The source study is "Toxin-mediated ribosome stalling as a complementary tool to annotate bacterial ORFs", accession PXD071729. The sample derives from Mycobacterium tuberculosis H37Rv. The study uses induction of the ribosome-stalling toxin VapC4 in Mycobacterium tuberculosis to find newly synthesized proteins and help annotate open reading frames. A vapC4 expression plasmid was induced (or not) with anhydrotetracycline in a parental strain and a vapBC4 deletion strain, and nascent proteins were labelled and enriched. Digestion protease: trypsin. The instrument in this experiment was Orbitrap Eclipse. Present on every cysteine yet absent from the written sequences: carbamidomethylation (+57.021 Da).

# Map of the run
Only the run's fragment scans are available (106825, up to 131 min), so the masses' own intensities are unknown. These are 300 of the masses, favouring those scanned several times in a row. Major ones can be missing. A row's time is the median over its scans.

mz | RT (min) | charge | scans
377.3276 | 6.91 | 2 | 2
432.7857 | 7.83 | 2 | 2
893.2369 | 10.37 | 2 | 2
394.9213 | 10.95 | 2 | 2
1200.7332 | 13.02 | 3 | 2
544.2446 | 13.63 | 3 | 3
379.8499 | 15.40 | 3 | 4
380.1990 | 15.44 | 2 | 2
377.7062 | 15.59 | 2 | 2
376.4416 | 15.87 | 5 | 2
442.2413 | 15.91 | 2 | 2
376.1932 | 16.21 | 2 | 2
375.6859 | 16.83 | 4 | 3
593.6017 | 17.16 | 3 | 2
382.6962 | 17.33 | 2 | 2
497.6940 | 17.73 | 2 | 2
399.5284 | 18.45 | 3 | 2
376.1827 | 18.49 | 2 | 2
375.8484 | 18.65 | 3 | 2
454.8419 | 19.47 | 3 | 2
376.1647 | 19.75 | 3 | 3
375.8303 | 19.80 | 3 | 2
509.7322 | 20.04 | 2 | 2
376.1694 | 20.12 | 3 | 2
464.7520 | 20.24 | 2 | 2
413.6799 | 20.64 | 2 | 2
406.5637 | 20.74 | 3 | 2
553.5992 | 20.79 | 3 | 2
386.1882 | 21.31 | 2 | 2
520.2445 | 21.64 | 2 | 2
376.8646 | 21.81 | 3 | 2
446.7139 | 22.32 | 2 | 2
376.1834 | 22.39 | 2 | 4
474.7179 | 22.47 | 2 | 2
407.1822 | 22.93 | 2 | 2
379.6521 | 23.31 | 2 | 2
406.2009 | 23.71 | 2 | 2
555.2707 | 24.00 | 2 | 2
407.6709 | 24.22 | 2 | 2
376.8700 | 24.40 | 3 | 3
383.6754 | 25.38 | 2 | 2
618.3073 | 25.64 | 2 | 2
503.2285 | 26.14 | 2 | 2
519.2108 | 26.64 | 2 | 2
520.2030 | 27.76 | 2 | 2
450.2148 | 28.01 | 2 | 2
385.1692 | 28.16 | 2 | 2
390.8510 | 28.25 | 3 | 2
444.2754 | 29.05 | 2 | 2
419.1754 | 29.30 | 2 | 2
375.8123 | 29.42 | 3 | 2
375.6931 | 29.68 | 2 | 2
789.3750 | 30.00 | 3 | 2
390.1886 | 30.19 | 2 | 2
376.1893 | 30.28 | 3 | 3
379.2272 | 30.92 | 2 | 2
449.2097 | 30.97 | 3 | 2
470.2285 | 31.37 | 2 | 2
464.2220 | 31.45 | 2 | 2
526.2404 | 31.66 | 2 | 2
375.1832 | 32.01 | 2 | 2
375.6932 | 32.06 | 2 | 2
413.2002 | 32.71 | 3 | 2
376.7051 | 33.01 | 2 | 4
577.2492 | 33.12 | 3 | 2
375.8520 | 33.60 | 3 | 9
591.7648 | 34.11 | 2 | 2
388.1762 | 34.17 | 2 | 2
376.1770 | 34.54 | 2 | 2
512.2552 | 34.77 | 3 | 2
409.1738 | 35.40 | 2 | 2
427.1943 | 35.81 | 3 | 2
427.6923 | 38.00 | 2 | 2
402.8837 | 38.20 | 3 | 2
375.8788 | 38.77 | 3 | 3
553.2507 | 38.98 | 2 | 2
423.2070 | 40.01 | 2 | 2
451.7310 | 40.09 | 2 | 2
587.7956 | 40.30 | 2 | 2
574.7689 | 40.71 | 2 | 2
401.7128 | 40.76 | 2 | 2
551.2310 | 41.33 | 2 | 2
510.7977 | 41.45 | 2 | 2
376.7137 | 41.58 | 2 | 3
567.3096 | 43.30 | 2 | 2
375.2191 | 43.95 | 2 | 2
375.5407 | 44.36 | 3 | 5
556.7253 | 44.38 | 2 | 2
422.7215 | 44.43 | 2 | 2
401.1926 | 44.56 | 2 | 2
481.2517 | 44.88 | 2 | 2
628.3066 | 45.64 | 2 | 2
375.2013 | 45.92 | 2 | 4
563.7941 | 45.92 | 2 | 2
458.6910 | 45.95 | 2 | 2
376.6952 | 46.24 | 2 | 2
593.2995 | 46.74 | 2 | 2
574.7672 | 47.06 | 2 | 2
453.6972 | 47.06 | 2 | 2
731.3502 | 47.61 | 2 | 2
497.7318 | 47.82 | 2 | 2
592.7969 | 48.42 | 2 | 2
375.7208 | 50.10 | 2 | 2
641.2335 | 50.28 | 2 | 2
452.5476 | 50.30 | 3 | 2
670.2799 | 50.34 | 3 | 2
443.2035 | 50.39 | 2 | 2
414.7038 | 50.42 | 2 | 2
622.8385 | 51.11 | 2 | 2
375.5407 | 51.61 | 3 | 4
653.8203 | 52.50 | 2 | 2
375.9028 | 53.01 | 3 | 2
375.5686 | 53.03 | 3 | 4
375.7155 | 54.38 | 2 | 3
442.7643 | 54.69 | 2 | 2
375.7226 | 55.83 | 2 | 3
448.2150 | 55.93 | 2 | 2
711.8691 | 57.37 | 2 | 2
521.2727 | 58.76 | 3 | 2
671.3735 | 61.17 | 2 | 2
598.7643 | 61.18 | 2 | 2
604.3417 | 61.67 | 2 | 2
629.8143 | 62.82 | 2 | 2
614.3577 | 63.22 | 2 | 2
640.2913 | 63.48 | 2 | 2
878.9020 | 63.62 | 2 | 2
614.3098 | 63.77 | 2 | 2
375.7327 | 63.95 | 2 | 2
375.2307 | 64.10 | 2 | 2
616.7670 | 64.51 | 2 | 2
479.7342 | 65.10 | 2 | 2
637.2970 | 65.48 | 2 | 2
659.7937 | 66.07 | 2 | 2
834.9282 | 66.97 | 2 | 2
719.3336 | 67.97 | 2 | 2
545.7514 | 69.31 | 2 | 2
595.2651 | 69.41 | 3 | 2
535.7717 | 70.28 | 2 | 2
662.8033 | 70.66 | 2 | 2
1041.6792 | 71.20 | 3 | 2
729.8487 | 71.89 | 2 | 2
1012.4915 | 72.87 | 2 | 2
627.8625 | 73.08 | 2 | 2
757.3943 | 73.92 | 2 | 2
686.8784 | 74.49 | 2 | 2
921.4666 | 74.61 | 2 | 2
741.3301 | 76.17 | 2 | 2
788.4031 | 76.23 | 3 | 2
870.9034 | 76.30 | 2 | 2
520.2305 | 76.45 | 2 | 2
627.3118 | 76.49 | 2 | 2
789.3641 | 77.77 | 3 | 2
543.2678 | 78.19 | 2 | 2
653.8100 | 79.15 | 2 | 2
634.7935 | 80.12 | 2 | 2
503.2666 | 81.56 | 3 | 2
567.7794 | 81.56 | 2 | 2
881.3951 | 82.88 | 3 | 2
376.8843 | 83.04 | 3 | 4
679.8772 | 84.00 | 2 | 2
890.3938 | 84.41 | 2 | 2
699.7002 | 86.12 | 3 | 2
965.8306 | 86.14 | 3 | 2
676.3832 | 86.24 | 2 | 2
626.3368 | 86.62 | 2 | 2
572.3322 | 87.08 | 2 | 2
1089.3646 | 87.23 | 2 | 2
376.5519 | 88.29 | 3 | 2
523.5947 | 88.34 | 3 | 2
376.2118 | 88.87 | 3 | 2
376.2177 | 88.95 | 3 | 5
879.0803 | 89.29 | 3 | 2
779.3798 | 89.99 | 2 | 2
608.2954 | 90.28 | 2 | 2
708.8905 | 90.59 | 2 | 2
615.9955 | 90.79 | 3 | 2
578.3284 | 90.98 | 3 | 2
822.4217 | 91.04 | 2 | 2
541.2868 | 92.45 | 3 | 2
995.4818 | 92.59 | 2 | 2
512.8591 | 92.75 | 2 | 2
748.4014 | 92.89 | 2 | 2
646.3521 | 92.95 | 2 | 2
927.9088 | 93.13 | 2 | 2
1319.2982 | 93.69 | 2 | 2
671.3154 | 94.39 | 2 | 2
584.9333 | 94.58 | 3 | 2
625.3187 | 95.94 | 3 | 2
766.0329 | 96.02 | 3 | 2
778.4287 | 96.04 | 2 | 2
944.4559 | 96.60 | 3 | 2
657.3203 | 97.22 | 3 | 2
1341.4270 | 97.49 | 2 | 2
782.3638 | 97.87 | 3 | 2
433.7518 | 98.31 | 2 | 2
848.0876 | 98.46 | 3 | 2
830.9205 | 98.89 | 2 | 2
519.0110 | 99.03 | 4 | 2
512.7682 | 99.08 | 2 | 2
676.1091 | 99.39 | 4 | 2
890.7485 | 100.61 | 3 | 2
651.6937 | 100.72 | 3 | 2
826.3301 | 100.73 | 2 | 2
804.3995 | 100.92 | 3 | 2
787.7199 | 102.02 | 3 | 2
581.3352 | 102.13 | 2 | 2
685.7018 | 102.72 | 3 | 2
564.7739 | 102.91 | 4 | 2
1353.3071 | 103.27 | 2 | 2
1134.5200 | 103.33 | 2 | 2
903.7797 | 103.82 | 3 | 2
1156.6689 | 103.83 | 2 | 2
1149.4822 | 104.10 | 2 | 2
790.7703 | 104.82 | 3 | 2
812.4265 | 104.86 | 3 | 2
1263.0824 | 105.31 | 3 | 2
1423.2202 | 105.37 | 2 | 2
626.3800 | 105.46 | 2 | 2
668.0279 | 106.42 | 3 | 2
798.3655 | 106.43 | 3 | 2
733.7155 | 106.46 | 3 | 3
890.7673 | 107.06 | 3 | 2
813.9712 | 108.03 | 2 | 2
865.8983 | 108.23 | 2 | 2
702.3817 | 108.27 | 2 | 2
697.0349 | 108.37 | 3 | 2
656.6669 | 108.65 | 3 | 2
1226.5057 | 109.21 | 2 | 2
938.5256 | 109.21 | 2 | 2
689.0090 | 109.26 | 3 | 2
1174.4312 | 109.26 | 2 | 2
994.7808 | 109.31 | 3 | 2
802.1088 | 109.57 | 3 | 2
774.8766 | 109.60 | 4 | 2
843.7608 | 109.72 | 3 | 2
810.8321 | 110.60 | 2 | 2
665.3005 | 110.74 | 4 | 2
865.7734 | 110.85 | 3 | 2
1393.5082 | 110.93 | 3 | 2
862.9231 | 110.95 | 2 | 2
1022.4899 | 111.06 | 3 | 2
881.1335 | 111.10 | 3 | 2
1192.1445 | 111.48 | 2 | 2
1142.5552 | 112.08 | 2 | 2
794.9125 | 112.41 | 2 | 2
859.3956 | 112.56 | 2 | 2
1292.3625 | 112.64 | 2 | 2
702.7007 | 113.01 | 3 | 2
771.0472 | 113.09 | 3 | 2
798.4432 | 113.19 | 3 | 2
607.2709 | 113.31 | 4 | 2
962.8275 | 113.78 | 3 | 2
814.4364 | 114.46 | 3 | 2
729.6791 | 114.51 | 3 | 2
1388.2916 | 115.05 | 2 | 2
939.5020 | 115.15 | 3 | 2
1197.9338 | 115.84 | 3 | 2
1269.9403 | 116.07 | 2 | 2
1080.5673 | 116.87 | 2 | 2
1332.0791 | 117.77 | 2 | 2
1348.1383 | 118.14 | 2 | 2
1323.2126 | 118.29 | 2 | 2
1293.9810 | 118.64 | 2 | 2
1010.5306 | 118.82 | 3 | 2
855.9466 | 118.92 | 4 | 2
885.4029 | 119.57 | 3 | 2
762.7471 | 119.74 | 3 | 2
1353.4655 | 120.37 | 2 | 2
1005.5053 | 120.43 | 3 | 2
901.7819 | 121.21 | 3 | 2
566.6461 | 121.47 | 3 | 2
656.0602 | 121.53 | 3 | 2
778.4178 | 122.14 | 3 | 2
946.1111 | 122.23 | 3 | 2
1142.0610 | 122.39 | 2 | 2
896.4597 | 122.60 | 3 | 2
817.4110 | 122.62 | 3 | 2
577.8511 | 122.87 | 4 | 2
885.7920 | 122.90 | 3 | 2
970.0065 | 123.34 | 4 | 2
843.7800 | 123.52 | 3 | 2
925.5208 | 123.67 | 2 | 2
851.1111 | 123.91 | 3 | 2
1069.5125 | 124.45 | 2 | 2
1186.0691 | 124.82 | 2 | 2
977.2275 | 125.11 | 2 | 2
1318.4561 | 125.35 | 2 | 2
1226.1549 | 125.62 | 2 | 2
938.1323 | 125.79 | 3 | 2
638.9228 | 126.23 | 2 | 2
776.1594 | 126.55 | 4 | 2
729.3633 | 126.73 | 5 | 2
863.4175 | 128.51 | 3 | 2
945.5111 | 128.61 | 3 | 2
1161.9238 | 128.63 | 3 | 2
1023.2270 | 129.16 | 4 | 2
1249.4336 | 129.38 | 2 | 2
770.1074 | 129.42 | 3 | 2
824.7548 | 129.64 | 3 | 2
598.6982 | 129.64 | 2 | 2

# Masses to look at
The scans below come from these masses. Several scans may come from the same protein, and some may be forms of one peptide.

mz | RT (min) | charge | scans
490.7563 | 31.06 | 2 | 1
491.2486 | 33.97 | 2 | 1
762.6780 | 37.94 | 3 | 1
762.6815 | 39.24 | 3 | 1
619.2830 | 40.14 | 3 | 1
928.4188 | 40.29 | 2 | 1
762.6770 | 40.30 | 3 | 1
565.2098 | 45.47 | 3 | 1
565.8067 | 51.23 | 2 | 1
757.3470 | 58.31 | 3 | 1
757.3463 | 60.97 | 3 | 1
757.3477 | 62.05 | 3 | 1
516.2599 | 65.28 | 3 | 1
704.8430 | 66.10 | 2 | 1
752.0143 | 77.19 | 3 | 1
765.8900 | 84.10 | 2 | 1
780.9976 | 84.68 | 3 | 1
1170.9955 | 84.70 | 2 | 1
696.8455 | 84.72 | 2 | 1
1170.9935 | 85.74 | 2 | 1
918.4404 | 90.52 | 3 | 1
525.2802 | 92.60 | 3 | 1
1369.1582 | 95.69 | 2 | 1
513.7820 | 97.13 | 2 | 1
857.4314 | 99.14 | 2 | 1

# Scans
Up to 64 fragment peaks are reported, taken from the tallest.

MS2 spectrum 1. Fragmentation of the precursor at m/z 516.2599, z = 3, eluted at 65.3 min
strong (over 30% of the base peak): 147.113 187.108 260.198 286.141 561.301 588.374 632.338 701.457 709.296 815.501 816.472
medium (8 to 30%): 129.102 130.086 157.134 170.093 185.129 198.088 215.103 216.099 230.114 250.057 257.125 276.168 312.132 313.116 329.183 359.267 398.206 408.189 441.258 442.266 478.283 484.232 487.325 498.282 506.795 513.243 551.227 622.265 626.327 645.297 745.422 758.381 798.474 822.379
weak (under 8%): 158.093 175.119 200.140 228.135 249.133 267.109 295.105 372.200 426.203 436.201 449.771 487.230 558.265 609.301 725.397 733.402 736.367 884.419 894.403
Labelled peaks:
m/z 709.296: y6
m/z 645.297: y6-CH4SO
m/z 822.379: y7
m/z 758.381: y7-CH4SO
m/z 513.243: b5
m/z 626.327: b6
m/z 622.265: y5
m/z 551.227: y4
m/z 257.125: b3
m/z 558.265: y5-CH4SO
m/z 487.230: y4-CH4SO
m/z 609.301: b6-NH3
m/z 267.109: y4-H2O(2+)
m/z 175.119: y1
m/z 436.201: y3
m/z 372.200: y3-CH4SO
m/z 725.397: b7
m/z 158.093: a2
Call: NAAQQLVLSADNM[Oxidation]R
Conf.: strong
Likely also present: GGTNLTQVLK/2 at m/z 515.80, with y1 147.113, b3 216.099, y2 260.198, y3 359.267, y4 487.325, y5 588.374, y6 701.457, y7 815.501

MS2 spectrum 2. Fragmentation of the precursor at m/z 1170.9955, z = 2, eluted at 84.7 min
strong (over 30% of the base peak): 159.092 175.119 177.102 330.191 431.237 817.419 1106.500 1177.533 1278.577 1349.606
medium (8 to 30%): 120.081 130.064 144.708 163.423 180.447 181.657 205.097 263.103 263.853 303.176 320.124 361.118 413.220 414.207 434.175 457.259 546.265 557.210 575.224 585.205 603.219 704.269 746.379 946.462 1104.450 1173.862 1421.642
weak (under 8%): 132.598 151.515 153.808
Labelled peaks:
m/z 431.237: y3
m/z 1278.577: y11
m/z 1106.500: y9
m/z 817.419: y7
m/z 1349.606: y12
m/z 177.102: a2
m/z 175.119: y1
m/z 1177.533: y10
m/z 159.092: imm. W
m/z 746.379: y6
m/z 120.081: imm. F
m/z 946.462: y8
m/z 546.265: y4
m/z 205.097: b2
m/z 414.207: y3-NH3
m/z 434.175: b4
m/z 320.124: b3
m/z 303.176: y2
m/z 603.219: b5-NH3
m/z 361.118: ACE internal
m/z 263.103: FD internal
Call: GFDNWEGDAATACEASLDQQR
Conf.: very strong

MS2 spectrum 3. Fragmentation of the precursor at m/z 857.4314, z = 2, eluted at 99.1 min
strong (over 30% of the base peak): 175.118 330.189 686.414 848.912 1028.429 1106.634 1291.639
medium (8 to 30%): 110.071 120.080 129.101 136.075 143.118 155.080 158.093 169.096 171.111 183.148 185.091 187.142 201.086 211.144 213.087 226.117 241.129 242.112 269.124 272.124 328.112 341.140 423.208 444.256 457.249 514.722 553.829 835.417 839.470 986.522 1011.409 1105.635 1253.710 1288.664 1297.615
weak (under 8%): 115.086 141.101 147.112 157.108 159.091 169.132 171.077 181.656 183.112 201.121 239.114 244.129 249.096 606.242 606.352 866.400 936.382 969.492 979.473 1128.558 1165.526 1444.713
Labelled peaks:
m/z 175.118: y1
m/z 1028.429: b8
m/z 1291.639: y11
m/z 848.912: p-NH3(2+)
m/z 686.414: y6
m/z 110.071: imm. H
m/z 514.722: b8(2+)
m/z 136.075: imm. Y
m/z 269.124: b2-NH3
m/z 423.208: b3
m/z 1011.409: b8-NH3
m/z 1297.615: b11
m/z 158.093: y1-NH3
m/z 157.108: y1-H2O
Call: REHPTYEDIVGLER
Conf.: strong

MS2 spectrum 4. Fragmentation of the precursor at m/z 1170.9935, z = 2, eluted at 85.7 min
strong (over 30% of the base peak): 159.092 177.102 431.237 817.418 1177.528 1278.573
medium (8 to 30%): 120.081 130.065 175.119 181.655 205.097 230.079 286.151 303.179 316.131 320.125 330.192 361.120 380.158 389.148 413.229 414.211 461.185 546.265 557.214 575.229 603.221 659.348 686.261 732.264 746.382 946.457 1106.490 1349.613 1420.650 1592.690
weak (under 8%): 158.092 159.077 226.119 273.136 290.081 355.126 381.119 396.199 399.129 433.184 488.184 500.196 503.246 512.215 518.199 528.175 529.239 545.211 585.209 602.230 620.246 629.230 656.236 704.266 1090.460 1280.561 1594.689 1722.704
The same precursor as scan 2. Recurring here: scan 2's y4, y6, y7, y8, y9, y10, y11 and y12.
Labelled peaks:
m/z 431.237: y3
m/z 1278.573: y11
m/z 159.092: imm. W
m/z 817.418: y7
m/z 177.102: a2
m/z 1177.528: y10
m/z 746.382: y6
m/z 175.119: y1
m/z 120.081: imm. F
m/z 546.265: y4
m/z 1420.650: y13
m/z 1349.613: y12
m/z 1106.490: y9
m/z 946.457: y8
m/z 320.125: b3
m/z 732.264: b6-NH3
m/z 414.211: y3-NH3
m/z 1592.690: y15
m/z 603.221: b5-NH3
m/z 303.179: y2
m/z 659.348: y5
m/z 205.097: b2
m/z 230.079: DN internal
m/z 413.229: y3-H2O
m/z 286.151: y2-NH3
m/z 316.131: WE internal
m/z 361.120: ACE internal
m/z 602.230: b5-H2O
m/z 620.246: b5
m/z 158.092: y1-NH3
m/z 529.239: y4-NH3
m/z 290.081: CE internal
m/z 159.077: AS internal
Call: GFDNWEGDAATACEASLDQQR
Conf.: very strong

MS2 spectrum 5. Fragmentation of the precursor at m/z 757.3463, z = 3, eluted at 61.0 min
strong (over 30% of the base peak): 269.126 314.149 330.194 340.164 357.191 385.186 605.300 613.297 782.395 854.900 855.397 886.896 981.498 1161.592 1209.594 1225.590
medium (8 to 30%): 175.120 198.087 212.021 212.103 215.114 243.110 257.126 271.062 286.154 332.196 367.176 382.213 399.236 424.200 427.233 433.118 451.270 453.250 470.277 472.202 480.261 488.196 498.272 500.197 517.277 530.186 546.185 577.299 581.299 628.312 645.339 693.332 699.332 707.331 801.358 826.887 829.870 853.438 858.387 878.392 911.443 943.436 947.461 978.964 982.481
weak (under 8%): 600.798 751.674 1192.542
Labelled peaks:
m/z 1209.594: y13
m/z 886.896: y20(2+)
m/z 385.186: b6
m/z 981.498: y11
m/z 314.149: b5
m/z 855.397: y20-CH4SO(2+) M+1
m/z 605.300: y13(2+)
m/z 854.900: y20-CH4SO(2+)
m/z 357.191: a6
m/z 782.395: y8
m/z 943.436: y21(2+)
m/z 645.339: y7
m/z 517.277: y6
m/z 286.154: a5
m/z 470.277: a7
m/z 853.438: y9
m/z 243.110: b4
m/z 911.443: y21-CH4SO(2+)
m/z 858.387: y19(2+)
m/z 332.196: y4
m/z 498.272: b7
m/z 707.331: y15(2+)
m/z 978.964: y22(2+)
m/z 367.176: b6-H2O
m/z 480.261: b7-H2O
m/z 215.114: a4
m/z 878.392: y20-NH3(2+)
m/z 257.126: GGAA internal
m/z 628.312: y7-NH3
m/z 829.870: y18(2+)
m/z 801.358: y17(2+)
m/z 751.674: p-NH3(3+)
Call: AGGGAALGGGGMGM[Oxidation]PMGAAHQGQGGAK
Conf.: weak
Next best: AGGGAALGGGGM[Oxidation]GMPMGAAHQGQGGAK - very weak; AGGGAALGGGGMGMPM[Oxidation]GAAHQGQGGAK - very weak

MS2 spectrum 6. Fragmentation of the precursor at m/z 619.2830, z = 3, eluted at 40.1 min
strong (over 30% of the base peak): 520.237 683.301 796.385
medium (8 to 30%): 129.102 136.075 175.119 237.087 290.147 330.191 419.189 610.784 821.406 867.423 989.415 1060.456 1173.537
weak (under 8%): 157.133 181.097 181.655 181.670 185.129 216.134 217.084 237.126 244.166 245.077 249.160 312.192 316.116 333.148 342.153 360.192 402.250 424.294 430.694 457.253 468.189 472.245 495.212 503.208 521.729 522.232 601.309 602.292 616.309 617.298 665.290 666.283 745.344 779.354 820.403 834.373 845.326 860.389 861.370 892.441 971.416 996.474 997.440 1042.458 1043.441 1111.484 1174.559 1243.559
Labelled peaks:
m/z 683.301: y5
m/z 520.237: y4
m/z 796.385: y6
m/z 1060.456: b10
m/z 136.075: imm. Y
m/z 175.119: y1
m/z 419.189: y3
m/z 867.423: y7
m/z 290.147: y2
m/z 989.415: b9
m/z 1173.537: b11
m/z 860.389: b8
m/z 157.133: AL-CO internal
m/z 666.283: y5-NH3
m/z 216.134: b2
m/z 342.153: y5(2+)
m/z 185.129: AL internal
m/z 245.077: ED internal
m/z 665.290: y5-H2O
m/z 616.309: b6
m/z 430.694: b8(2+)
m/z 1042.458: b10-H2O
m/z 1111.484: y9
m/z 745.344: b7
m/z 316.116: DEA internal
m/z 495.212: b9(2+)
m/z 522.232: b10-H2O(2+) M+1
m/z 971.416: b9-H2O
m/z 779.354: y6-NH3
m/z 503.208: y4-NH3
m/z 996.474: y8
m/z 1043.441: b10-NH3
m/z 521.729: b10-H2O(2+)
m/z 217.084: ED-CO internal
m/z 360.192: b4
m/z 333.148: y5-H2O(2+)
Call: SKGSQQEDEALYTEDR
Conf.: very strong

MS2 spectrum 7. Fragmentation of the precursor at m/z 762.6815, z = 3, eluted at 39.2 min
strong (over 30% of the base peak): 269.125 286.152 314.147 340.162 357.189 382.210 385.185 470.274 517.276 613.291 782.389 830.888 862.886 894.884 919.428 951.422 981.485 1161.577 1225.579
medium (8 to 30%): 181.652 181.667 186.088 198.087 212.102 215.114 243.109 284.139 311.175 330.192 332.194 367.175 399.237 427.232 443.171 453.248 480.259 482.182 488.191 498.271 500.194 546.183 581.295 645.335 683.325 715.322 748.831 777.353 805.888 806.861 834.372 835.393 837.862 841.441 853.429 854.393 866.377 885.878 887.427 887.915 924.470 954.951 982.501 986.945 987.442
Labelled peaks:
m/z 862.886: y20-CH4SO(2+)
m/z 1225.579: y13
m/z 894.884: y20(2+)
m/z 314.147: b5
m/z 385.185: b6
m/z 613.291: y13(2+)
m/z 1161.577: y13-CH4SO
m/z 357.189: a6
m/z 919.428: y21-CH4SO(2+)
m/z 470.274: a7
m/z 517.276: y6
m/z 782.389: y8
m/z 286.152: a5
m/z 981.485: y11
m/z 951.422: y21(2+)
m/z 866.377: y19(2+)
m/z 645.335: y7
m/z 243.109: b4
m/z 954.951: y22-CH4SO(2+)
m/z 367.175: b6-H2O
m/z 987.442: y22(2+) M+1
m/z 837.862: y18(2+)
m/z 834.372: y19-CH4SO(2+)
m/z 332.194: y4
m/z 853.429: y9
m/z 581.295: y13-CH4SO(2+)
m/z 498.271: b7
m/z 715.322: y15(2+)
m/z 480.259: b7-H2O
m/z 215.114: a4
m/z 986.945: y22(2+)
m/z 683.325: y15-CH4SO(2+)
m/z 186.088: b3
m/z 924.470: y10
Call: AGGGAALGGGGMGM[Oxidation]PM[Oxidation]GAAHQGQGGAK
Conf.: strong
Next best: AGGGAALGGGGM[Oxidation]GMPM[Oxidation]GAAHQGQGGAK - very weak

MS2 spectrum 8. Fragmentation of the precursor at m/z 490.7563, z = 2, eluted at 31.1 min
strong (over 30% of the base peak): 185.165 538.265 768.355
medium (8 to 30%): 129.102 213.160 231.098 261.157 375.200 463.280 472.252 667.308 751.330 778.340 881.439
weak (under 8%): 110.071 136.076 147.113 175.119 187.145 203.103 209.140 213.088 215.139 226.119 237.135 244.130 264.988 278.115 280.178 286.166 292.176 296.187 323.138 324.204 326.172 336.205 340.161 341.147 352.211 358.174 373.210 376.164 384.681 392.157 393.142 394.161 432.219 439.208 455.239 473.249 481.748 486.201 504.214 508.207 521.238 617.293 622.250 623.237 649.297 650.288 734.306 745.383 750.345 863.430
Labelled peaks:
m/z 768.355: y6
m/z 185.165: a2
m/z 538.265: y4
m/z 213.160: b2
m/z 375.200: y3
m/z 667.308: y5
m/z 881.439: y7
m/z 261.157: y2
m/z 129.102: y1-H2O
m/z 751.330: y6-NH3
m/z 231.098: TE internal
m/z 863.430: y7-H2O
m/z 432.219: y7-H2O(2+)
m/z 358.174: y3-NH3
m/z 203.103: TE-CO internal
m/z 521.238: y4-NH3
m/z 481.748: p-H2O(2+)
m/z 136.076: imm. Y
m/z 278.115: YN internal
m/z 244.130: y2-NH3
m/z 394.161: TEY internal
m/z 750.345: y6-H2O
m/z 649.297: y5-H2O
m/z 147.113: y1
m/z 508.207: TEYN internal
m/z 213.088: TE-H2O internal
m/z 215.139: LT internal
m/z 392.157: YNN internal
m/z 187.145: LT-CO internal
m/z 384.681: y6(2+)
m/z 376.164: y6-NH3(2+)
Call: VLTEYNNK
Conf.: very strong

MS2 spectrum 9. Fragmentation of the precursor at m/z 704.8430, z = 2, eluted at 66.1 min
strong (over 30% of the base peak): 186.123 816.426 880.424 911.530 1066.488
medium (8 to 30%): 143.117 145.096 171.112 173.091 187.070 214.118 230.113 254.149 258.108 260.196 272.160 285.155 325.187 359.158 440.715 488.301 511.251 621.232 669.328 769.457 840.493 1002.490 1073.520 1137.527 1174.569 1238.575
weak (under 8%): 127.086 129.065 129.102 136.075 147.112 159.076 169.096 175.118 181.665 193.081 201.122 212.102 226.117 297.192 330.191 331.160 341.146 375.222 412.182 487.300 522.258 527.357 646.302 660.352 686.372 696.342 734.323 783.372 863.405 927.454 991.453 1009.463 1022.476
Labelled peaks:
m/z 880.424: y7
m/z 816.426: y7-CH4SO
m/z 1066.488: y9
m/z 1002.490: y9-CH4SO
m/z 171.112: b2
m/z 254.149: b3-H2O
m/z 1137.527: y10
m/z 272.160: b3
m/z 440.715: y7(2+)
m/z 173.091: AT internal
m/z 143.117: a2
m/z 145.096: AT-CO internal
m/z 1238.575: y11
m/z 325.187: b4-H2O
m/z 621.232: PNFM[Oxidation]D internal
m/z 258.108: AGE internal
m/z 359.158: TAGE internal
m/z 187.070: GE internal
m/z 669.328: y5
m/z 1073.520: y10-CH4SO
m/z 511.251: b6-H2O
m/z 1174.569: y11-CH4SO
m/z 260.196: y2
m/z 230.113: TAG internal
m/z 522.258: y4
m/z 1009.463: y8
m/z 159.076: GE-CO internal
m/z 212.102: PN internal
m/z 646.302: y12-H2O(2+)
m/z 147.112: y1
m/z 991.453: y8-H2O
m/z 129.065: AG internal
m/z 783.372: y6
m/z 375.222: y3
m/z 129.102: y1-H2O
m/z 341.146: EPN internal
m/z 863.405: y7-NH3
Call: VATAGEPNFM[Oxidation]DLK
Conf.: very strong

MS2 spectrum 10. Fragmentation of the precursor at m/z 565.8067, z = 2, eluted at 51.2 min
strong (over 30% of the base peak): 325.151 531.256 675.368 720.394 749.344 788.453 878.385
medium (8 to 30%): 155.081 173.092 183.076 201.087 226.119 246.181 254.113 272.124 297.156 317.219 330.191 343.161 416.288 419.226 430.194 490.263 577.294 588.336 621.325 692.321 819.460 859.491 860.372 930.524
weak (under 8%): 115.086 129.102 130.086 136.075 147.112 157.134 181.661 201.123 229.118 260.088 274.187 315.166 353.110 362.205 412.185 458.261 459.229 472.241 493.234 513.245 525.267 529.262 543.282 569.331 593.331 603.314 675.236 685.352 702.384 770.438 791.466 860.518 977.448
Labelled peaks:
m/z 675.368: y7
m/z 788.453: y8
m/z 325.151: b4-H2O
m/z 859.491: y9
m/z 588.336: y6
m/z 930.524: y10
m/z 254.113: b3-H2O
m/z 272.124: b3
m/z 173.092: a2
m/z 317.219: y3
m/z 201.087: b2
m/z 183.076: b2-H2O
m/z 416.288: y4
m/z 343.161: b4
m/z 246.181: y2
m/z 201.123: LS internal
m/z 147.112: y1
m/z 129.102: y1-H2O
m/z 770.438: y8-H2O
m/z 543.282: b6
m/z 260.088: SGD internal
m/z 525.267: b6-H2O
m/z 130.086: y1-NH3
m/z 315.166: a4
Call: EAAALSGDVAVK
Conf.: very strong
Likely also present: KSELYVVEGDSAGGSAK/3 at m/z 566.28, with y4 362.205, y5 419.226, b4 458.261, y6 490.263, y7 577.294, b5 621.325, y8 692.321, b6 720.394, y9 749.344, b7 819.460, y10 878.385, y11 977.448

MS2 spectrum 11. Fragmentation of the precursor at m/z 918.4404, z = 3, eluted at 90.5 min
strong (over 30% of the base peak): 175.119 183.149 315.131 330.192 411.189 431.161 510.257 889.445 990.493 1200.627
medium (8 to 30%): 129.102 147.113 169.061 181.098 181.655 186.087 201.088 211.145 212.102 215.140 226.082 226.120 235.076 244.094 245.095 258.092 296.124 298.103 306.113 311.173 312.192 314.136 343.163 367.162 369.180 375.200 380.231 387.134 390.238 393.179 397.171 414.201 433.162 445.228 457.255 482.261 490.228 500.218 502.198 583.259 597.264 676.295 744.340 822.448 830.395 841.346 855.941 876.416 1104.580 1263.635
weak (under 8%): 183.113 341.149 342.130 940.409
Labelled peaks:
m/z 411.189: DPPT internal
m/z 431.161: PM[Oxidation]AD internal
m/z 889.445: y8
m/z 1200.627: y11
m/z 315.131: b3
m/z 990.493: y9
m/z 510.257: PPTDV internal
m/z 387.134: PCE internal
m/z 500.218: PCEL internal
m/z 314.136: PTD internal
m/z 186.087: b2
m/z 129.102: y1-H2O
m/z 312.192: PIT internal
m/z 390.238: y4
m/z 445.228: y8(2+)
m/z 147.113: y1
m/z 841.346: b8-NH3
m/z 296.124: PTD-H2O internal
m/z 414.201: b4
m/z 343.163: NEV internal
m/z 298.103: b3-NH3
m/z 397.171: b4-NH3
m/z 169.061: b2-NH3
Call: ANEVEAPM[Oxidation]ADPPTDVPITPCELTAAK
Conf.: strong

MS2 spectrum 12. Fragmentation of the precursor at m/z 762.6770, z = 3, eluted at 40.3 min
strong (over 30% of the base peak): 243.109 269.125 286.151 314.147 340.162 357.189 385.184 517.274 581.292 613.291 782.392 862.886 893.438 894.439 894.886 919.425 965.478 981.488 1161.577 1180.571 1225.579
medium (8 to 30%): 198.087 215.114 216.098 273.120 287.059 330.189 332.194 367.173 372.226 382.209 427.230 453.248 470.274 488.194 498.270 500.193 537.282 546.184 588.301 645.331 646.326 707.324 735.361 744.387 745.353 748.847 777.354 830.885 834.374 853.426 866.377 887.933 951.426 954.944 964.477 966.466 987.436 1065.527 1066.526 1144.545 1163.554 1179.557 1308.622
Same precursor as scan 7. A modification may sit on another residue here, which would move the fragments between the two sites. Shared peaks include scan 7's y8, y9, y11, y13, y13(2+), y19(2+), y20(2+) and y21(2+).
Labelled peaks:
m/z 1225.579: y13
m/z 1161.577: y13-CH4SO
m/z 613.291: y13(2+)
m/z 862.886: y20-CH4SO(2+)
m/z 894.886: y20(2+)
m/z 385.184: b6
m/z 314.147: b5
m/z 581.292: y13-CH4SO(2+)
m/z 782.392: y8
m/z 981.488: y11
m/z 357.189: a6
m/z 286.151: a5
m/z 517.274: y6
m/z 919.425: y21-CH4SO(2+)
m/z 243.109: b4
m/z 951.426: y21(2+)
m/z 853.426: y9
m/z 645.331: y7
m/z 332.194: y4
m/z 834.374: y19-CH4SO(2+)
m/z 707.324: y15(2+)
m/z 866.377: y19(2+)
m/z 470.274: a7
m/z 367.173: b6-H2O
m/z 498.270: b7
m/z 215.114: a4
m/z 537.282: b8-H2O
Call: AGGGAALGGGGM[Oxidation]GMPM[Oxidation]GAAHQGQGGAK
Conf.: strong
Next best: AGGGAALGGGGMGM[Oxidation]PM[Oxidation]GAAHQGQGGAK - very weak
Likely also present: TNGANTAGTFSEGPAK/2 at m/z 761.86, with b2 216.098, b3 273.120, y4 372.226, y6 588.301, y9 893.438, y10 964.477, y11 1065.527

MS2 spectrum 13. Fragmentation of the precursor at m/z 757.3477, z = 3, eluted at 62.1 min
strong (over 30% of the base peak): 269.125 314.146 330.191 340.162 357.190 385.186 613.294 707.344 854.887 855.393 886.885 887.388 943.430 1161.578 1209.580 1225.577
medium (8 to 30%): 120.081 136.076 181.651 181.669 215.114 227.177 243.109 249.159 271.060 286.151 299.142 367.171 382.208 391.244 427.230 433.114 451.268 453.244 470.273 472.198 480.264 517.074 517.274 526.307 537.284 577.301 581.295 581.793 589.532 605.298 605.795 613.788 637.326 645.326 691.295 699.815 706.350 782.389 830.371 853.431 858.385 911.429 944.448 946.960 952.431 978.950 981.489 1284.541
Relative to scan 12, the neutral mass is about 15.99 Da lighter. The peaks in common include scan 12's b6, y6, y7, y8, y9, y11, y13 and y13(2+). Moved by the same mass, divided by the ion's charge: that scan's y19(2+) to 858.385, y20(2+) to 886.885, y21(2+) to 943.430.
Labelled peaks:
m/z 887.388: y20(2+) M+1
m/z 886.885: y20(2+)
m/z 314.146: b5
m/z 613.294: y13(2+)
m/z 1225.577: y13
m/z 385.186: b6
m/z 1161.578: y13-CH4SO
m/z 855.393: y20-CH4SO(2+) M+1
m/z 943.430: y21(2+)
m/z 854.887: y20-CH4SO(2+)
m/z 357.190: a6
m/z 858.385: y19(2+)
m/z 286.151: a5
m/z 243.109: b4
m/z 911.429: y21-CH4SO(2+)
m/z 367.171: b6-H2O
m/z 782.389: y8
m/z 981.489: y11
m/z 853.431: y9
m/z 645.326: y7
m/z 517.274: y6
m/z 581.793: y13-CH4SO(2+) M+1
m/z 480.264: b7-H2O
m/z 215.114: a4
m/z 978.950: y22(2+)
m/z 581.295: y13-CH4SO(2+)
m/z 537.284: b8-H2O
Call: AGGGAALGGGGMGMPM[Oxidation]GAAHQGQGGAK
Conf.: weak
Next best: AGGGAALGGGGM[Oxidation]GMPMGAAHQGQGGAK - very weak; AGGGAALGGGGMGM[Oxidation]PMGAAHQGQGGAK - very weak

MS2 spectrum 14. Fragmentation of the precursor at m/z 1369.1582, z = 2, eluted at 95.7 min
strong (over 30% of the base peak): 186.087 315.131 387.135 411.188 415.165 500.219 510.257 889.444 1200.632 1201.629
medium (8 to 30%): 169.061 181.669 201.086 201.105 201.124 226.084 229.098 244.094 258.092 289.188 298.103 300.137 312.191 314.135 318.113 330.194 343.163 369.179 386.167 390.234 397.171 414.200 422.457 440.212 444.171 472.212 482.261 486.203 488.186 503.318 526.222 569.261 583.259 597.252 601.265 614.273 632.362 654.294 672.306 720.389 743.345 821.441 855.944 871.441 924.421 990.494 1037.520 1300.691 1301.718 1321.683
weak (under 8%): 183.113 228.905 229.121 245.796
Compared with scan 11, this peptide measures about 16.00 Da lighter. Recurring here: that scan's b2, b3, b4, y4, y8, y9 and y11.
Labelled peaks:
m/z 411.188: DPPT internal
m/z 889.444: y8
m/z 415.165: PMAD internal
m/z 1201.629: y11 M+1
m/z 315.131: b3
m/z 510.257: PPTDV internal
m/z 1200.632: y11
m/z 387.135: PCE internal
m/z 500.219: PCEL internal
m/z 186.087: b2
m/z 990.494: y9
m/z 390.234: y4
m/z 298.103: b3-NH3
m/z 300.137: APM internal
m/z 343.163: NEV internal
m/z 614.273: b6
m/z 503.318: y5
m/z 414.200: b4
m/z 397.171: b4-NH3
m/z 632.362: y6
m/z 314.135: PTD internal
m/z 672.306: PCELTA internal
m/z 526.222: b5-NH3
m/z 597.252: b6-NH3
m/z 201.124: y2-NH3
m/z 601.265: PCELT internal
m/z 312.191: PIT internal
m/z 871.441: y8-H2O
m/z 289.188: y3
m/z 318.113: MAD internal
m/z 169.061: b2-NH3
Call: ANEVEAPMADPPTDVPITPCELTAAK
Conf.: strong

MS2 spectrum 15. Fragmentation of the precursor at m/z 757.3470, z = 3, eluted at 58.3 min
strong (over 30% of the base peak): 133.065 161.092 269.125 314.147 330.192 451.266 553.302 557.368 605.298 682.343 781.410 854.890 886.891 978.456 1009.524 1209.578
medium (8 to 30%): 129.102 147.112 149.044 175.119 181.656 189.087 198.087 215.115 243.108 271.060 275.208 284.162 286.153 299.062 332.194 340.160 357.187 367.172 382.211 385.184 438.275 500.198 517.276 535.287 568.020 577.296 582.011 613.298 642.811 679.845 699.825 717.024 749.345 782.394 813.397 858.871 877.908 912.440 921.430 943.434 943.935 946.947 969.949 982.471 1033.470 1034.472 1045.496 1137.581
Labelled peaks:
m/z 1209.578: y13
m/z 886.891: y20(2+)
m/z 314.147: b5
m/z 605.298: y13(2+)
m/z 854.890: y20-CH4SO(2+)
m/z 385.184: b6
m/z 943.935: y21(2+) M+1
m/z 517.276: y6
m/z 782.394: y8
m/z 243.108: b4
m/z 1034.472: y24-NH3(2+)
m/z 286.153: a5
m/z 357.187: a6
m/z 943.434: y21(2+)
m/z 129.102: y1-H2O
m/z 332.194: y4
m/z 147.112: y1
m/z 367.172: b6-H2O
m/z 215.115: a4
Call: AGGGAALGGGGM[Oxidation]GMPMGAAHQGQGGAK
Conf.: weak
Next best: AGGGAALGGGGMGM[Oxidation]PMGAAHQGQGGAK - weak
Likely also present: TSQNSELNNM[Oxidation]QDLVEDYKK/3 at m/z 758.02, with b2 189.087, y2 275.208, y3 438.275, y4 553.302, y5 682.343, y6 781.410, y8 1009.524, y9 1137.581

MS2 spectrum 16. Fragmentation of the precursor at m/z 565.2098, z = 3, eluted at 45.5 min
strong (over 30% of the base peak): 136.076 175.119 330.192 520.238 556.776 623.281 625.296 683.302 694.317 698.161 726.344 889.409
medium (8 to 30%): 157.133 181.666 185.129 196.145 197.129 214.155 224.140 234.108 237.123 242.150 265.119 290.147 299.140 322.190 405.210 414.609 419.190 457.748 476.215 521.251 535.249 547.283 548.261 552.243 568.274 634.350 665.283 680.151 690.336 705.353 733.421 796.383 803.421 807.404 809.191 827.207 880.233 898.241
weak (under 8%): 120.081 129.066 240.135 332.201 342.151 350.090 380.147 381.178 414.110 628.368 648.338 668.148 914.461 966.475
Relative to scan 6, this peptide measures about 162.22 Da lighter. Shared peaks include scan 6's y1, y2, y3, y4, y5, y5(2+) and y6. Shifted by that mass: scan 6's b8 to 698.161 (b6 here), b9 to 827.207 (b7 here), b10 to 898.241 (b8 here).
Labelled peaks:
m/z 683.302: y5
m/z 520.238: y4
m/z 136.076: imm. Y
m/z 175.119: y1
m/z 698.161: b6
m/z 290.147: y2
m/z 898.241: b8
m/z 419.190: y3
m/z 680.151: b6-H2O
m/z 827.207: b7
m/z 796.383: y6
m/z 880.233: b8-H2O
m/z 809.191: b7-H2O
m/z 342.151: y5(2+)
Call: GSQQEDEALYTEDR, carrying an iron(III) ion in place of three protons (+52.911 Da) at an undetermined site
Conf.: strong

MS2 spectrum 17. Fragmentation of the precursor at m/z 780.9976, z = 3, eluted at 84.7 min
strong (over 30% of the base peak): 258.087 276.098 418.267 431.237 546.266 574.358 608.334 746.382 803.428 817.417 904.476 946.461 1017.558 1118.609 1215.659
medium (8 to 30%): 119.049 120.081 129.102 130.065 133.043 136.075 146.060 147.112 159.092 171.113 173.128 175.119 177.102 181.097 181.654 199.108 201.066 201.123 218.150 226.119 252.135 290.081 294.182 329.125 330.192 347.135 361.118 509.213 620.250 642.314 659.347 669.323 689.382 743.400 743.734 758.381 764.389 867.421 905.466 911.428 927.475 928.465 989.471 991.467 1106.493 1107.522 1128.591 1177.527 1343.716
The same neutral mass as scan 4, at another charge. The peaks in common include that scan's y3, y4, y5, y6, y7, y8, y9 and y10.
Labelled peaks:
m/z 746.382: y6
m/z 817.417: y7
m/z 431.237: y3
m/z 546.266: y4
m/z 946.461: y8
m/z 1106.493: y9
m/z 659.347: y5
m/z 175.119: y1
m/z 177.102: a2
m/z 120.081: imm. F
m/z 1177.527: y10
m/z 361.118: ACE internal
m/z 133.043: imm. C(cam)
m/z 620.250: b5
m/z 159.092: imm. W
Call: GFDNWEGDAATACEASLDQQR
Conf.: very strong

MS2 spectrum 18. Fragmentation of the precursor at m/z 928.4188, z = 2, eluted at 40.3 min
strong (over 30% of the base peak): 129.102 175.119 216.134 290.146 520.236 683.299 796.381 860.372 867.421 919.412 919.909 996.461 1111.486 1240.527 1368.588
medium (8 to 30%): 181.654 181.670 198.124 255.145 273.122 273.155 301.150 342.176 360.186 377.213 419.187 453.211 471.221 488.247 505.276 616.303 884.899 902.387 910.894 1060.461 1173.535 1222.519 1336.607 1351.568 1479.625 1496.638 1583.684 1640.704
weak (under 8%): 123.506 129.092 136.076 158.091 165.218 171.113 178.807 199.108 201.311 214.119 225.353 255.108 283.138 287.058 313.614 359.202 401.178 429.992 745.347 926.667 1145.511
The same neutral mass as scan 6, in a different charge state and at about the same time. Recurring here: that scan's y2, y3, y4, y5, y6, y7, y8 and y9.
Labelled peaks:
m/z 683.299: y5
m/z 1240.527: y10
m/z 1111.486: y9
m/z 996.461: y8
m/z 1368.588: y11
m/z 919.909: p-NH3(2+)
m/z 520.236: y4
m/z 175.119: y1
m/z 867.421: y7
m/z 216.134: b2
m/z 290.146: y2
m/z 796.381: y6
m/z 919.412: p-H2O(2+)
m/z 860.372: b8
m/z 884.899: y15(2+)
m/z 419.187: y3
m/z 1640.704: y14
m/z 1351.568: y11-NH3
m/z 1496.638: y12
m/z 1173.535: b11
m/z 488.247: b5
m/z 1060.461: b10
m/z 273.155: b3
m/z 616.303: b6
m/z 1222.519: y10-H2O
m/z 1336.607: b12
m/z 1479.625: y12-NH3
m/z 342.176: b4-H2O
m/z 1583.684: y13
m/z 255.145: b3-H2O
m/z 360.186: b4
m/z 471.221: b5-NH3
m/z 273.122: y2-NH3
m/z 198.124: b2-H2O
m/z 745.347: b7
m/z 199.108: b2-NH3
m/z 401.178: y3-H2O
m/z 136.076: imm. Y
m/z 158.091: y1-NH3
Call: SKGSQQEDEALYTEDR
Conf.: very strong

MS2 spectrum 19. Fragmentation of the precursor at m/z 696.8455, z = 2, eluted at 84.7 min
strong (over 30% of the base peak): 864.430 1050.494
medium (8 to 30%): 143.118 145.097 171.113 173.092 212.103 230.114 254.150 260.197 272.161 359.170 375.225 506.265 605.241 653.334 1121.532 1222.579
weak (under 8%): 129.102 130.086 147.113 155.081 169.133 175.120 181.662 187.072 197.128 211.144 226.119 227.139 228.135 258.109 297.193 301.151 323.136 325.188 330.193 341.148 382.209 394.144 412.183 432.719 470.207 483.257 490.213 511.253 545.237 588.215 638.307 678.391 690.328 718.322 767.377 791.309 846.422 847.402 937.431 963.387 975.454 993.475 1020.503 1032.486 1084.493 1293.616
Compared with scan 9, the neutral mass is about 15.99 Da lighter. The peaks in common include scan 9's b2, b3, y1, y2 and y3. Shifted by that mass, divided by the ion's charge: that scan's y4 to 506.265, y5 to 653.334, y6 to 767.377, y7 to 864.430, y7(2+) to 432.719.
Labelled peaks:
m/z 864.430: y7
m/z 1050.494: y9
m/z 605.241: PNFMD internal
m/z 171.113: b2
m/z 1121.532: y10
m/z 254.150: b3-H2O
m/z 143.118: a2
m/z 145.097: AT-CO internal
m/z 173.092: AT internal
m/z 272.161: b3
m/z 260.197: y2
m/z 1222.579: y11
m/z 359.170: PNF internal
m/z 212.103: PN internal
m/z 506.265: y4
m/z 653.334: y5
m/z 375.225: y3
m/z 230.114: TAG internal
m/z 432.719: y7(2+)
m/z 325.188: b4-H2O
m/z 511.253: b6-H2O
m/z 187.072: GE internal
m/z 993.475: y8
m/z 767.377: y6
m/z 147.113: y1
m/z 975.454: y8-H2O
m/z 1293.616: y12
m/z 490.213: PNFM internal
m/z 718.322: PNFMDL internal
m/z 258.109: AGE internal
m/z 129.102: y1-H2O
m/z 341.148: EPN internal
m/z 847.402: y7-NH3
m/z 155.081: AT-H2O internal
m/z 638.307: y12-H2O(2+)
m/z 130.086: y1-NH3
m/z 1032.486: y9-H2O
m/z 394.144: FMD internal
m/z 323.136: EPN-H2O internal
m/z 846.422: y7-H2O
m/z 301.151: ATAG internal
m/z 382.209: b5-H2O
Call: VATAGEPNFMDLK
Conf.: very strong

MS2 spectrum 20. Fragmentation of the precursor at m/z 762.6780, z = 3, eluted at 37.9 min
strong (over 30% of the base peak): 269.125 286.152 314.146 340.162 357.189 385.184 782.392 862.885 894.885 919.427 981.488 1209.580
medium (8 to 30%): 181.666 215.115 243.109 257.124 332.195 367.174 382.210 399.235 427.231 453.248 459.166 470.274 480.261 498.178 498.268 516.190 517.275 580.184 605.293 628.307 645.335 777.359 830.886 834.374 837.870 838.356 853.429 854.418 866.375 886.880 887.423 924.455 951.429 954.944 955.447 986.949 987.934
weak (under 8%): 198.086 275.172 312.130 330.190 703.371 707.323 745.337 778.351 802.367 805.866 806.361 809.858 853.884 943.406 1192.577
The same precursor as scan 12, but 2 min earlier. A modification may sit on another residue here, which would move the fragments between the two sites. Recurring here: that scan's y7, y8, y9, y11, y15(2+), y19(2+), y20(2+) and y21(2+).
Labelled peaks:
m/z 1209.580: y13
m/z 862.885: y20-CH4SO(2+)
m/z 894.885: y20(2+)
m/z 385.184: b6
m/z 314.146: b5
m/z 981.488: y11
m/z 919.427: y21-CH4SO(2+)
m/z 782.392: y8
m/z 286.152: a5
m/z 357.189: a6
m/z 517.275: y6
m/z 470.274: a7
m/z 834.374: y19-CH4SO(2+)
m/z 951.429: y21(2+)
m/z 243.109: b4
m/z 605.293: y13(2+)
m/z 367.174: b6-H2O
m/z 866.375: y19(2+)
m/z 853.429: y9
m/z 955.447: y22-CH4SO(2+) M+1
m/z 332.195: y4
m/z 498.268: b7
m/z 645.335: y7
m/z 480.261: b7-H2O
m/z 215.115: a4
m/z 986.949: y22(2+)
m/z 837.870: y18(2+)
m/z 954.944: y22-CH4SO(2+)
m/z 628.307: y7-NH3
m/z 257.124: GGAA internal
m/z 707.323: y15(2+)
m/z 806.361: y18-CH4SO(2+) M+1
m/z 805.866: y18-CH4SO(2+)
m/z 275.172: y3
Call: AGGGAALGGGGM[Oxidation]GM[Oxidation]PMGAAHQGQGGAK
Conf.: very strong

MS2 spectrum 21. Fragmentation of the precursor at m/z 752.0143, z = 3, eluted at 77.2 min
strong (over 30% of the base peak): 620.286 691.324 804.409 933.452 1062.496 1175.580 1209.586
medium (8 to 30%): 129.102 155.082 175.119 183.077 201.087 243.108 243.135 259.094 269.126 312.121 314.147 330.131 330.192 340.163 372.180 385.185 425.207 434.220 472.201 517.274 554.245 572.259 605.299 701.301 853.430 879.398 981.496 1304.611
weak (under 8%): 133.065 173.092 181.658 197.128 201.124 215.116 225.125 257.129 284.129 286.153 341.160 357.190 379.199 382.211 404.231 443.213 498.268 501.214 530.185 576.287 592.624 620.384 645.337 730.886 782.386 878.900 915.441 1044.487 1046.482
Against scan 12, this peptide measures about 31.99 Da lighter. Recurring here: that scan's b5, b6, b7, y6, y7, y8, y9 and y11. Moved by the same mass, divided by the ion's charge: that scan's y20(2+) to 878.900.
Labelled peaks:
m/z 1209.586: y13
m/z 605.299: y13(2+)
m/z 981.496: y11
m/z 314.147: b5
m/z 517.274: y6
m/z 385.185: b6
m/z 243.108: b4
m/z 129.102: y1-H2O
m/z 853.430: y9
m/z 357.190: a6
m/z 782.386: y8
m/z 201.124: y2-NH3
m/z 215.116: a4
m/z 878.900: y20(2+)
m/z 286.153: a5
m/z 645.337: y7
m/z 498.268: b7
Call: AGGGAALGGGGMGMPMGAAHQGQGGAK
Conf.: strong
Likely also present: EAELEEIAGEGAMR/2 at m/z 752.85, with y1 175.119, b2 201.087, b3 330.131, y4 434.220, b4 443.213, b5 572.259, y6 620.286, y7 691.324, b6 701.301, y8 804.409, y9 933.452, y10 1062.496, y11 1175.580

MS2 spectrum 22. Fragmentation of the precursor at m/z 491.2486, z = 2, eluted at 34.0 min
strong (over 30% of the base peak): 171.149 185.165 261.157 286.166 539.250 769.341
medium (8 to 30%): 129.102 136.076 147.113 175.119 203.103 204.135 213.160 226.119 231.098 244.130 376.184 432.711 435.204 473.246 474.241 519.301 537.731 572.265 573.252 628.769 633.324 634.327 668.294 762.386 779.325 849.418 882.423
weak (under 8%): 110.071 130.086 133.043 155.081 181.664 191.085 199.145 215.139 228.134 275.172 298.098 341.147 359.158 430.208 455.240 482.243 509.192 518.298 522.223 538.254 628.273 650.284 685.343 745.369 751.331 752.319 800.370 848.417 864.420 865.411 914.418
Against scan 8, this peptide measures about 0.98 Da heavier. Recurring here: that scan's b2, y1 and y2. Shifted by that mass: that scan's y3 to 376.184, y4 to 539.250, y5 to 668.294, y6 to 769.341, y7 to 882.423.
Labelled peaks:
m/z 769.341: y6
m/z 185.165: a2
m/z 261.157: y2
m/z 539.250: y4
m/z 213.160: b2
m/z 129.102: y1-H2O
m/z 882.423: y7
m/z 668.294: y5
m/z 376.184: y3
m/z 231.098: TE internal
m/z 136.076: imm. Y
m/z 147.113: y1
m/z 203.103: TE-CO internal
m/z 432.711: y7-H2O(2+)
m/z 244.130: y2-NH3
m/z 864.420: y7-H2O
m/z 482.243: p-H2O(2+)
m/z 215.139: LT internal
m/z 509.192: TEYN[Deamidated] internal
m/z 751.331: y6-H2O
m/z 130.086: y1-NH3
m/z 359.158: y3-NH3
m/z 752.319: y6-NH3
m/z 522.223: y4-NH3
m/z 650.284: y5-H2O
Call: VLTEYN[Deamidated]NK
Conf.: strong

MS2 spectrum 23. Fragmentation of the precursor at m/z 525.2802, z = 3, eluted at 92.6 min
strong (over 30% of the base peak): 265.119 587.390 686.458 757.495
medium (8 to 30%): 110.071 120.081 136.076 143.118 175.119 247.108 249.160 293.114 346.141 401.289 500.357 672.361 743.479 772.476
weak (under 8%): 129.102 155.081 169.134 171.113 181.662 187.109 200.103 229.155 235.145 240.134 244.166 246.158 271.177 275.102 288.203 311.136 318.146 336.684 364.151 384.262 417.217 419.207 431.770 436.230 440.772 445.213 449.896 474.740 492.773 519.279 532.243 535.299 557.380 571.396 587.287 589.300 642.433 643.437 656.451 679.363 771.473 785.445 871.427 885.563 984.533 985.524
Labelled peaks:
m/z 136.076: imm. Y
m/z 175.119: y1
m/z 672.361: y5
m/z 110.071: imm. H
m/z 535.299: y4
m/z 311.136: b3-NH3
m/z 785.445: y6
m/z 492.773: y8(2+)
m/z 200.103: b2
m/z 984.533: y8
m/z 246.158: y2
m/z 336.684: y5(2+)
m/z 436.230: y3
m/z 519.279: p-H2O(3+)
m/z 679.363: y11-NH3(2+)
m/z 419.207: y3-NH3
Call: QAQYVAQLHVW[Trp->Kynurenin]AR
Conf.: strong

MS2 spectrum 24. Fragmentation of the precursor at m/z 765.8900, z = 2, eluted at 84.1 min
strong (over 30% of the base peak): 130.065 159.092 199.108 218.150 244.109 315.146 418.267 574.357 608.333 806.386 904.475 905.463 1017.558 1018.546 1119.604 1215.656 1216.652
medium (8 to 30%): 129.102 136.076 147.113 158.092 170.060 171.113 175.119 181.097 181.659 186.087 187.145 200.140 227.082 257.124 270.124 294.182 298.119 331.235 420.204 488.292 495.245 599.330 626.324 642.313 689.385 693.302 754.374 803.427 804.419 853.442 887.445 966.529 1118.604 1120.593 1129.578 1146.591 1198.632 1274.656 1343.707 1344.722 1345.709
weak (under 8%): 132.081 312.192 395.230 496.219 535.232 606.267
Against scan 1, this peptide measures about 15.99 Da lighter. Shared peaks include that scan's b3, b6 and y1. Moved by the same mass: that scan's y3 to 420.204, y4 to 535.232, y5 to 606.267, y6 to 693.302, y7 to 806.386.
Labelled peaks:
m/z 905.463: y8
m/z 1018.546: y9
m/z 806.386: y7
m/z 693.302: y6
m/z 1146.591: y10
m/z 186.087: b2
m/z 420.204: y3
m/z 257.124: b3
m/z 1129.578: y10-NH3
m/z 1345.709: y12
m/z 887.445: y8-H2O
m/z 1274.656: y11
m/z 175.119: y1
m/z 158.092: a2
m/z 626.324: b6
m/z 496.219: b5-NH3
m/z 535.232: y4
m/z 606.267: y5
Call: NAAQQLVLSADNMR
Conf.: very strong
Likely also present: WGAPTITNDGVSIAK/2 at m/z 765.40, with y1 147.113, y2 218.150, b2 244.109, b3 315.146, y3 331.235, y4 418.267, y6 574.357, y7 689.385, y8 803.427, y9 904.475, y10 1017.558, y11 1118.604, y12 1215.656

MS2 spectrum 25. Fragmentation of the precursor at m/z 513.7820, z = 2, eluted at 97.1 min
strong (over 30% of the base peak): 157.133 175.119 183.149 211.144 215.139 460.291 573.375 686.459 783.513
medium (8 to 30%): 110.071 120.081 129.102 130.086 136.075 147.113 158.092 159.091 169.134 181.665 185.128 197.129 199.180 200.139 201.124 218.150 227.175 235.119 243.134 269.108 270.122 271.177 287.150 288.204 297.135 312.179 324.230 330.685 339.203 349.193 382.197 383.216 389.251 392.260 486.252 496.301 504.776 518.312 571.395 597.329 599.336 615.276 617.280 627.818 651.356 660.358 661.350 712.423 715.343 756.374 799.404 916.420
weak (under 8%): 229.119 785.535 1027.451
Labelled peaks:
m/z 486.252: y4
m/z 110.071: imm. H
m/z 129.102: y1-H2O
m/z 599.336: y5
m/z 712.423: y6
m/z 349.193: y3
m/z 147.113: y1
m/z 330.685: b5-H2O(2+)
m/z 504.776: p-H2O(2+)
m/z 297.135: b2-H2O
m/z 661.350: b5-NH3
m/z 130.086: y1-NH3
m/z 201.124: y2-NH3
m/z 660.358: b5-H2O
m/z 200.139: y2-H2O
m/z 235.119: y4-NH3(2+)
m/z 218.150: y2
m/z 287.150: a2
m/z 159.091: imm. W
Call: QWILHMAK
Conf.: very strong
Likely also present: IEPLLATLR/2 at m/z 513.32, with y1 175.119, b2 243.134, y2 288.204, y3 389.251, y4 460.291, y5 573.375, y6 686.459, y7 783.513

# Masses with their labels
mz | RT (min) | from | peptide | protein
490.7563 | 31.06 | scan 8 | VLTEYNNK | espB
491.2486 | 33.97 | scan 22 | VLTEYN[Deamidated]NK | espB
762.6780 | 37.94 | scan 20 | AGGGAALGGGGM[Oxidation]GM[Oxidation]PMGAAHQGQGGAK | espB
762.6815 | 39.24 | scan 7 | AGGGAALGGGGMGM[Oxidation]PM[Oxidation]GAAHQGQGGAK (site uncertain) | espB
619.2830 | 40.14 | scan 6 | SKGSQQEDEALYTEDR | espB
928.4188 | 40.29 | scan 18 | SKGSQQEDEALYTEDR | espB
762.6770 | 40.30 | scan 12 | AGGGAALGGGGM[Oxidation]GMPM[Oxidation]GAAHQGQGGAK (site uncertain) | espB
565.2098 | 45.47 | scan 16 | GSQQEDEALYTEDR plus an iron(III) ion in place of three protons (+52.911 Da), site not determined | espB
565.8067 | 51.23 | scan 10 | EAAALSGDVAVK | espB
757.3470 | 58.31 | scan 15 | AGGGAALGGGGM[Oxidation]GMPMGAAHQGQGGAK (site uncertain) | espB
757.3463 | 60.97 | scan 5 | AGGGAALGGGGMGM[Oxidation]PMGAAHQGQGGAK (site uncertain) | espB
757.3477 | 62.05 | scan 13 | AGGGAALGGGGMGMPM[Oxidation]GAAHQGQGGAK (site uncertain) | espB
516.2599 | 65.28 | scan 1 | NAAQQLVLSADNM[Oxidation]R | espB
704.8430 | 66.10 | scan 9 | VATAGEPNFM[Oxidation]DLK | espB
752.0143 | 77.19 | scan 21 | AGGGAALGGGGMGMPMGAAHQGQGGAK | espB
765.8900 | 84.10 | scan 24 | NAAQQLVLSADNMR | espB
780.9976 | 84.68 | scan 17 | GFDNWEGDAATACEASLDQQR | espB
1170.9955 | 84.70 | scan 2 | GFDNWEGDAATACEASLDQQR | espB
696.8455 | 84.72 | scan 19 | VATAGEPNFMDLK | espB
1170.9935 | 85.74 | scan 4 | GFDNWEGDAATACEASLDQQR | espB
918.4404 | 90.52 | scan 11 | ANEVEAPM[Oxidation]ADPPTDVPITPCELTAAK | espB
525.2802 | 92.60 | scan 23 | QAQYVAQLHVW[Trp->Kynurenin]AR | espB
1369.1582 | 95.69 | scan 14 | ANEVEAPMADPPTDVPITPCELTAAK | espB
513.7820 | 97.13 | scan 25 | QWILHMAK | espB
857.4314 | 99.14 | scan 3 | REHPTYEDIVGLER | espB

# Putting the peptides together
- Scans 1, 2, 3, 4, 5, 6, 7, 8, 9, 10, 11, 12, 13, 14, 15, 16, 17, 18, 19, 20, 21, 22, 23, 24 and 25: 12 peptides of ESX-1 secretion-associated protein EspB (espB, P9WJD9). These scans cover residues 18-57, 122-134, 172-200, 208-234, 260-267, 345-356 and 399-441 of its 460 residues.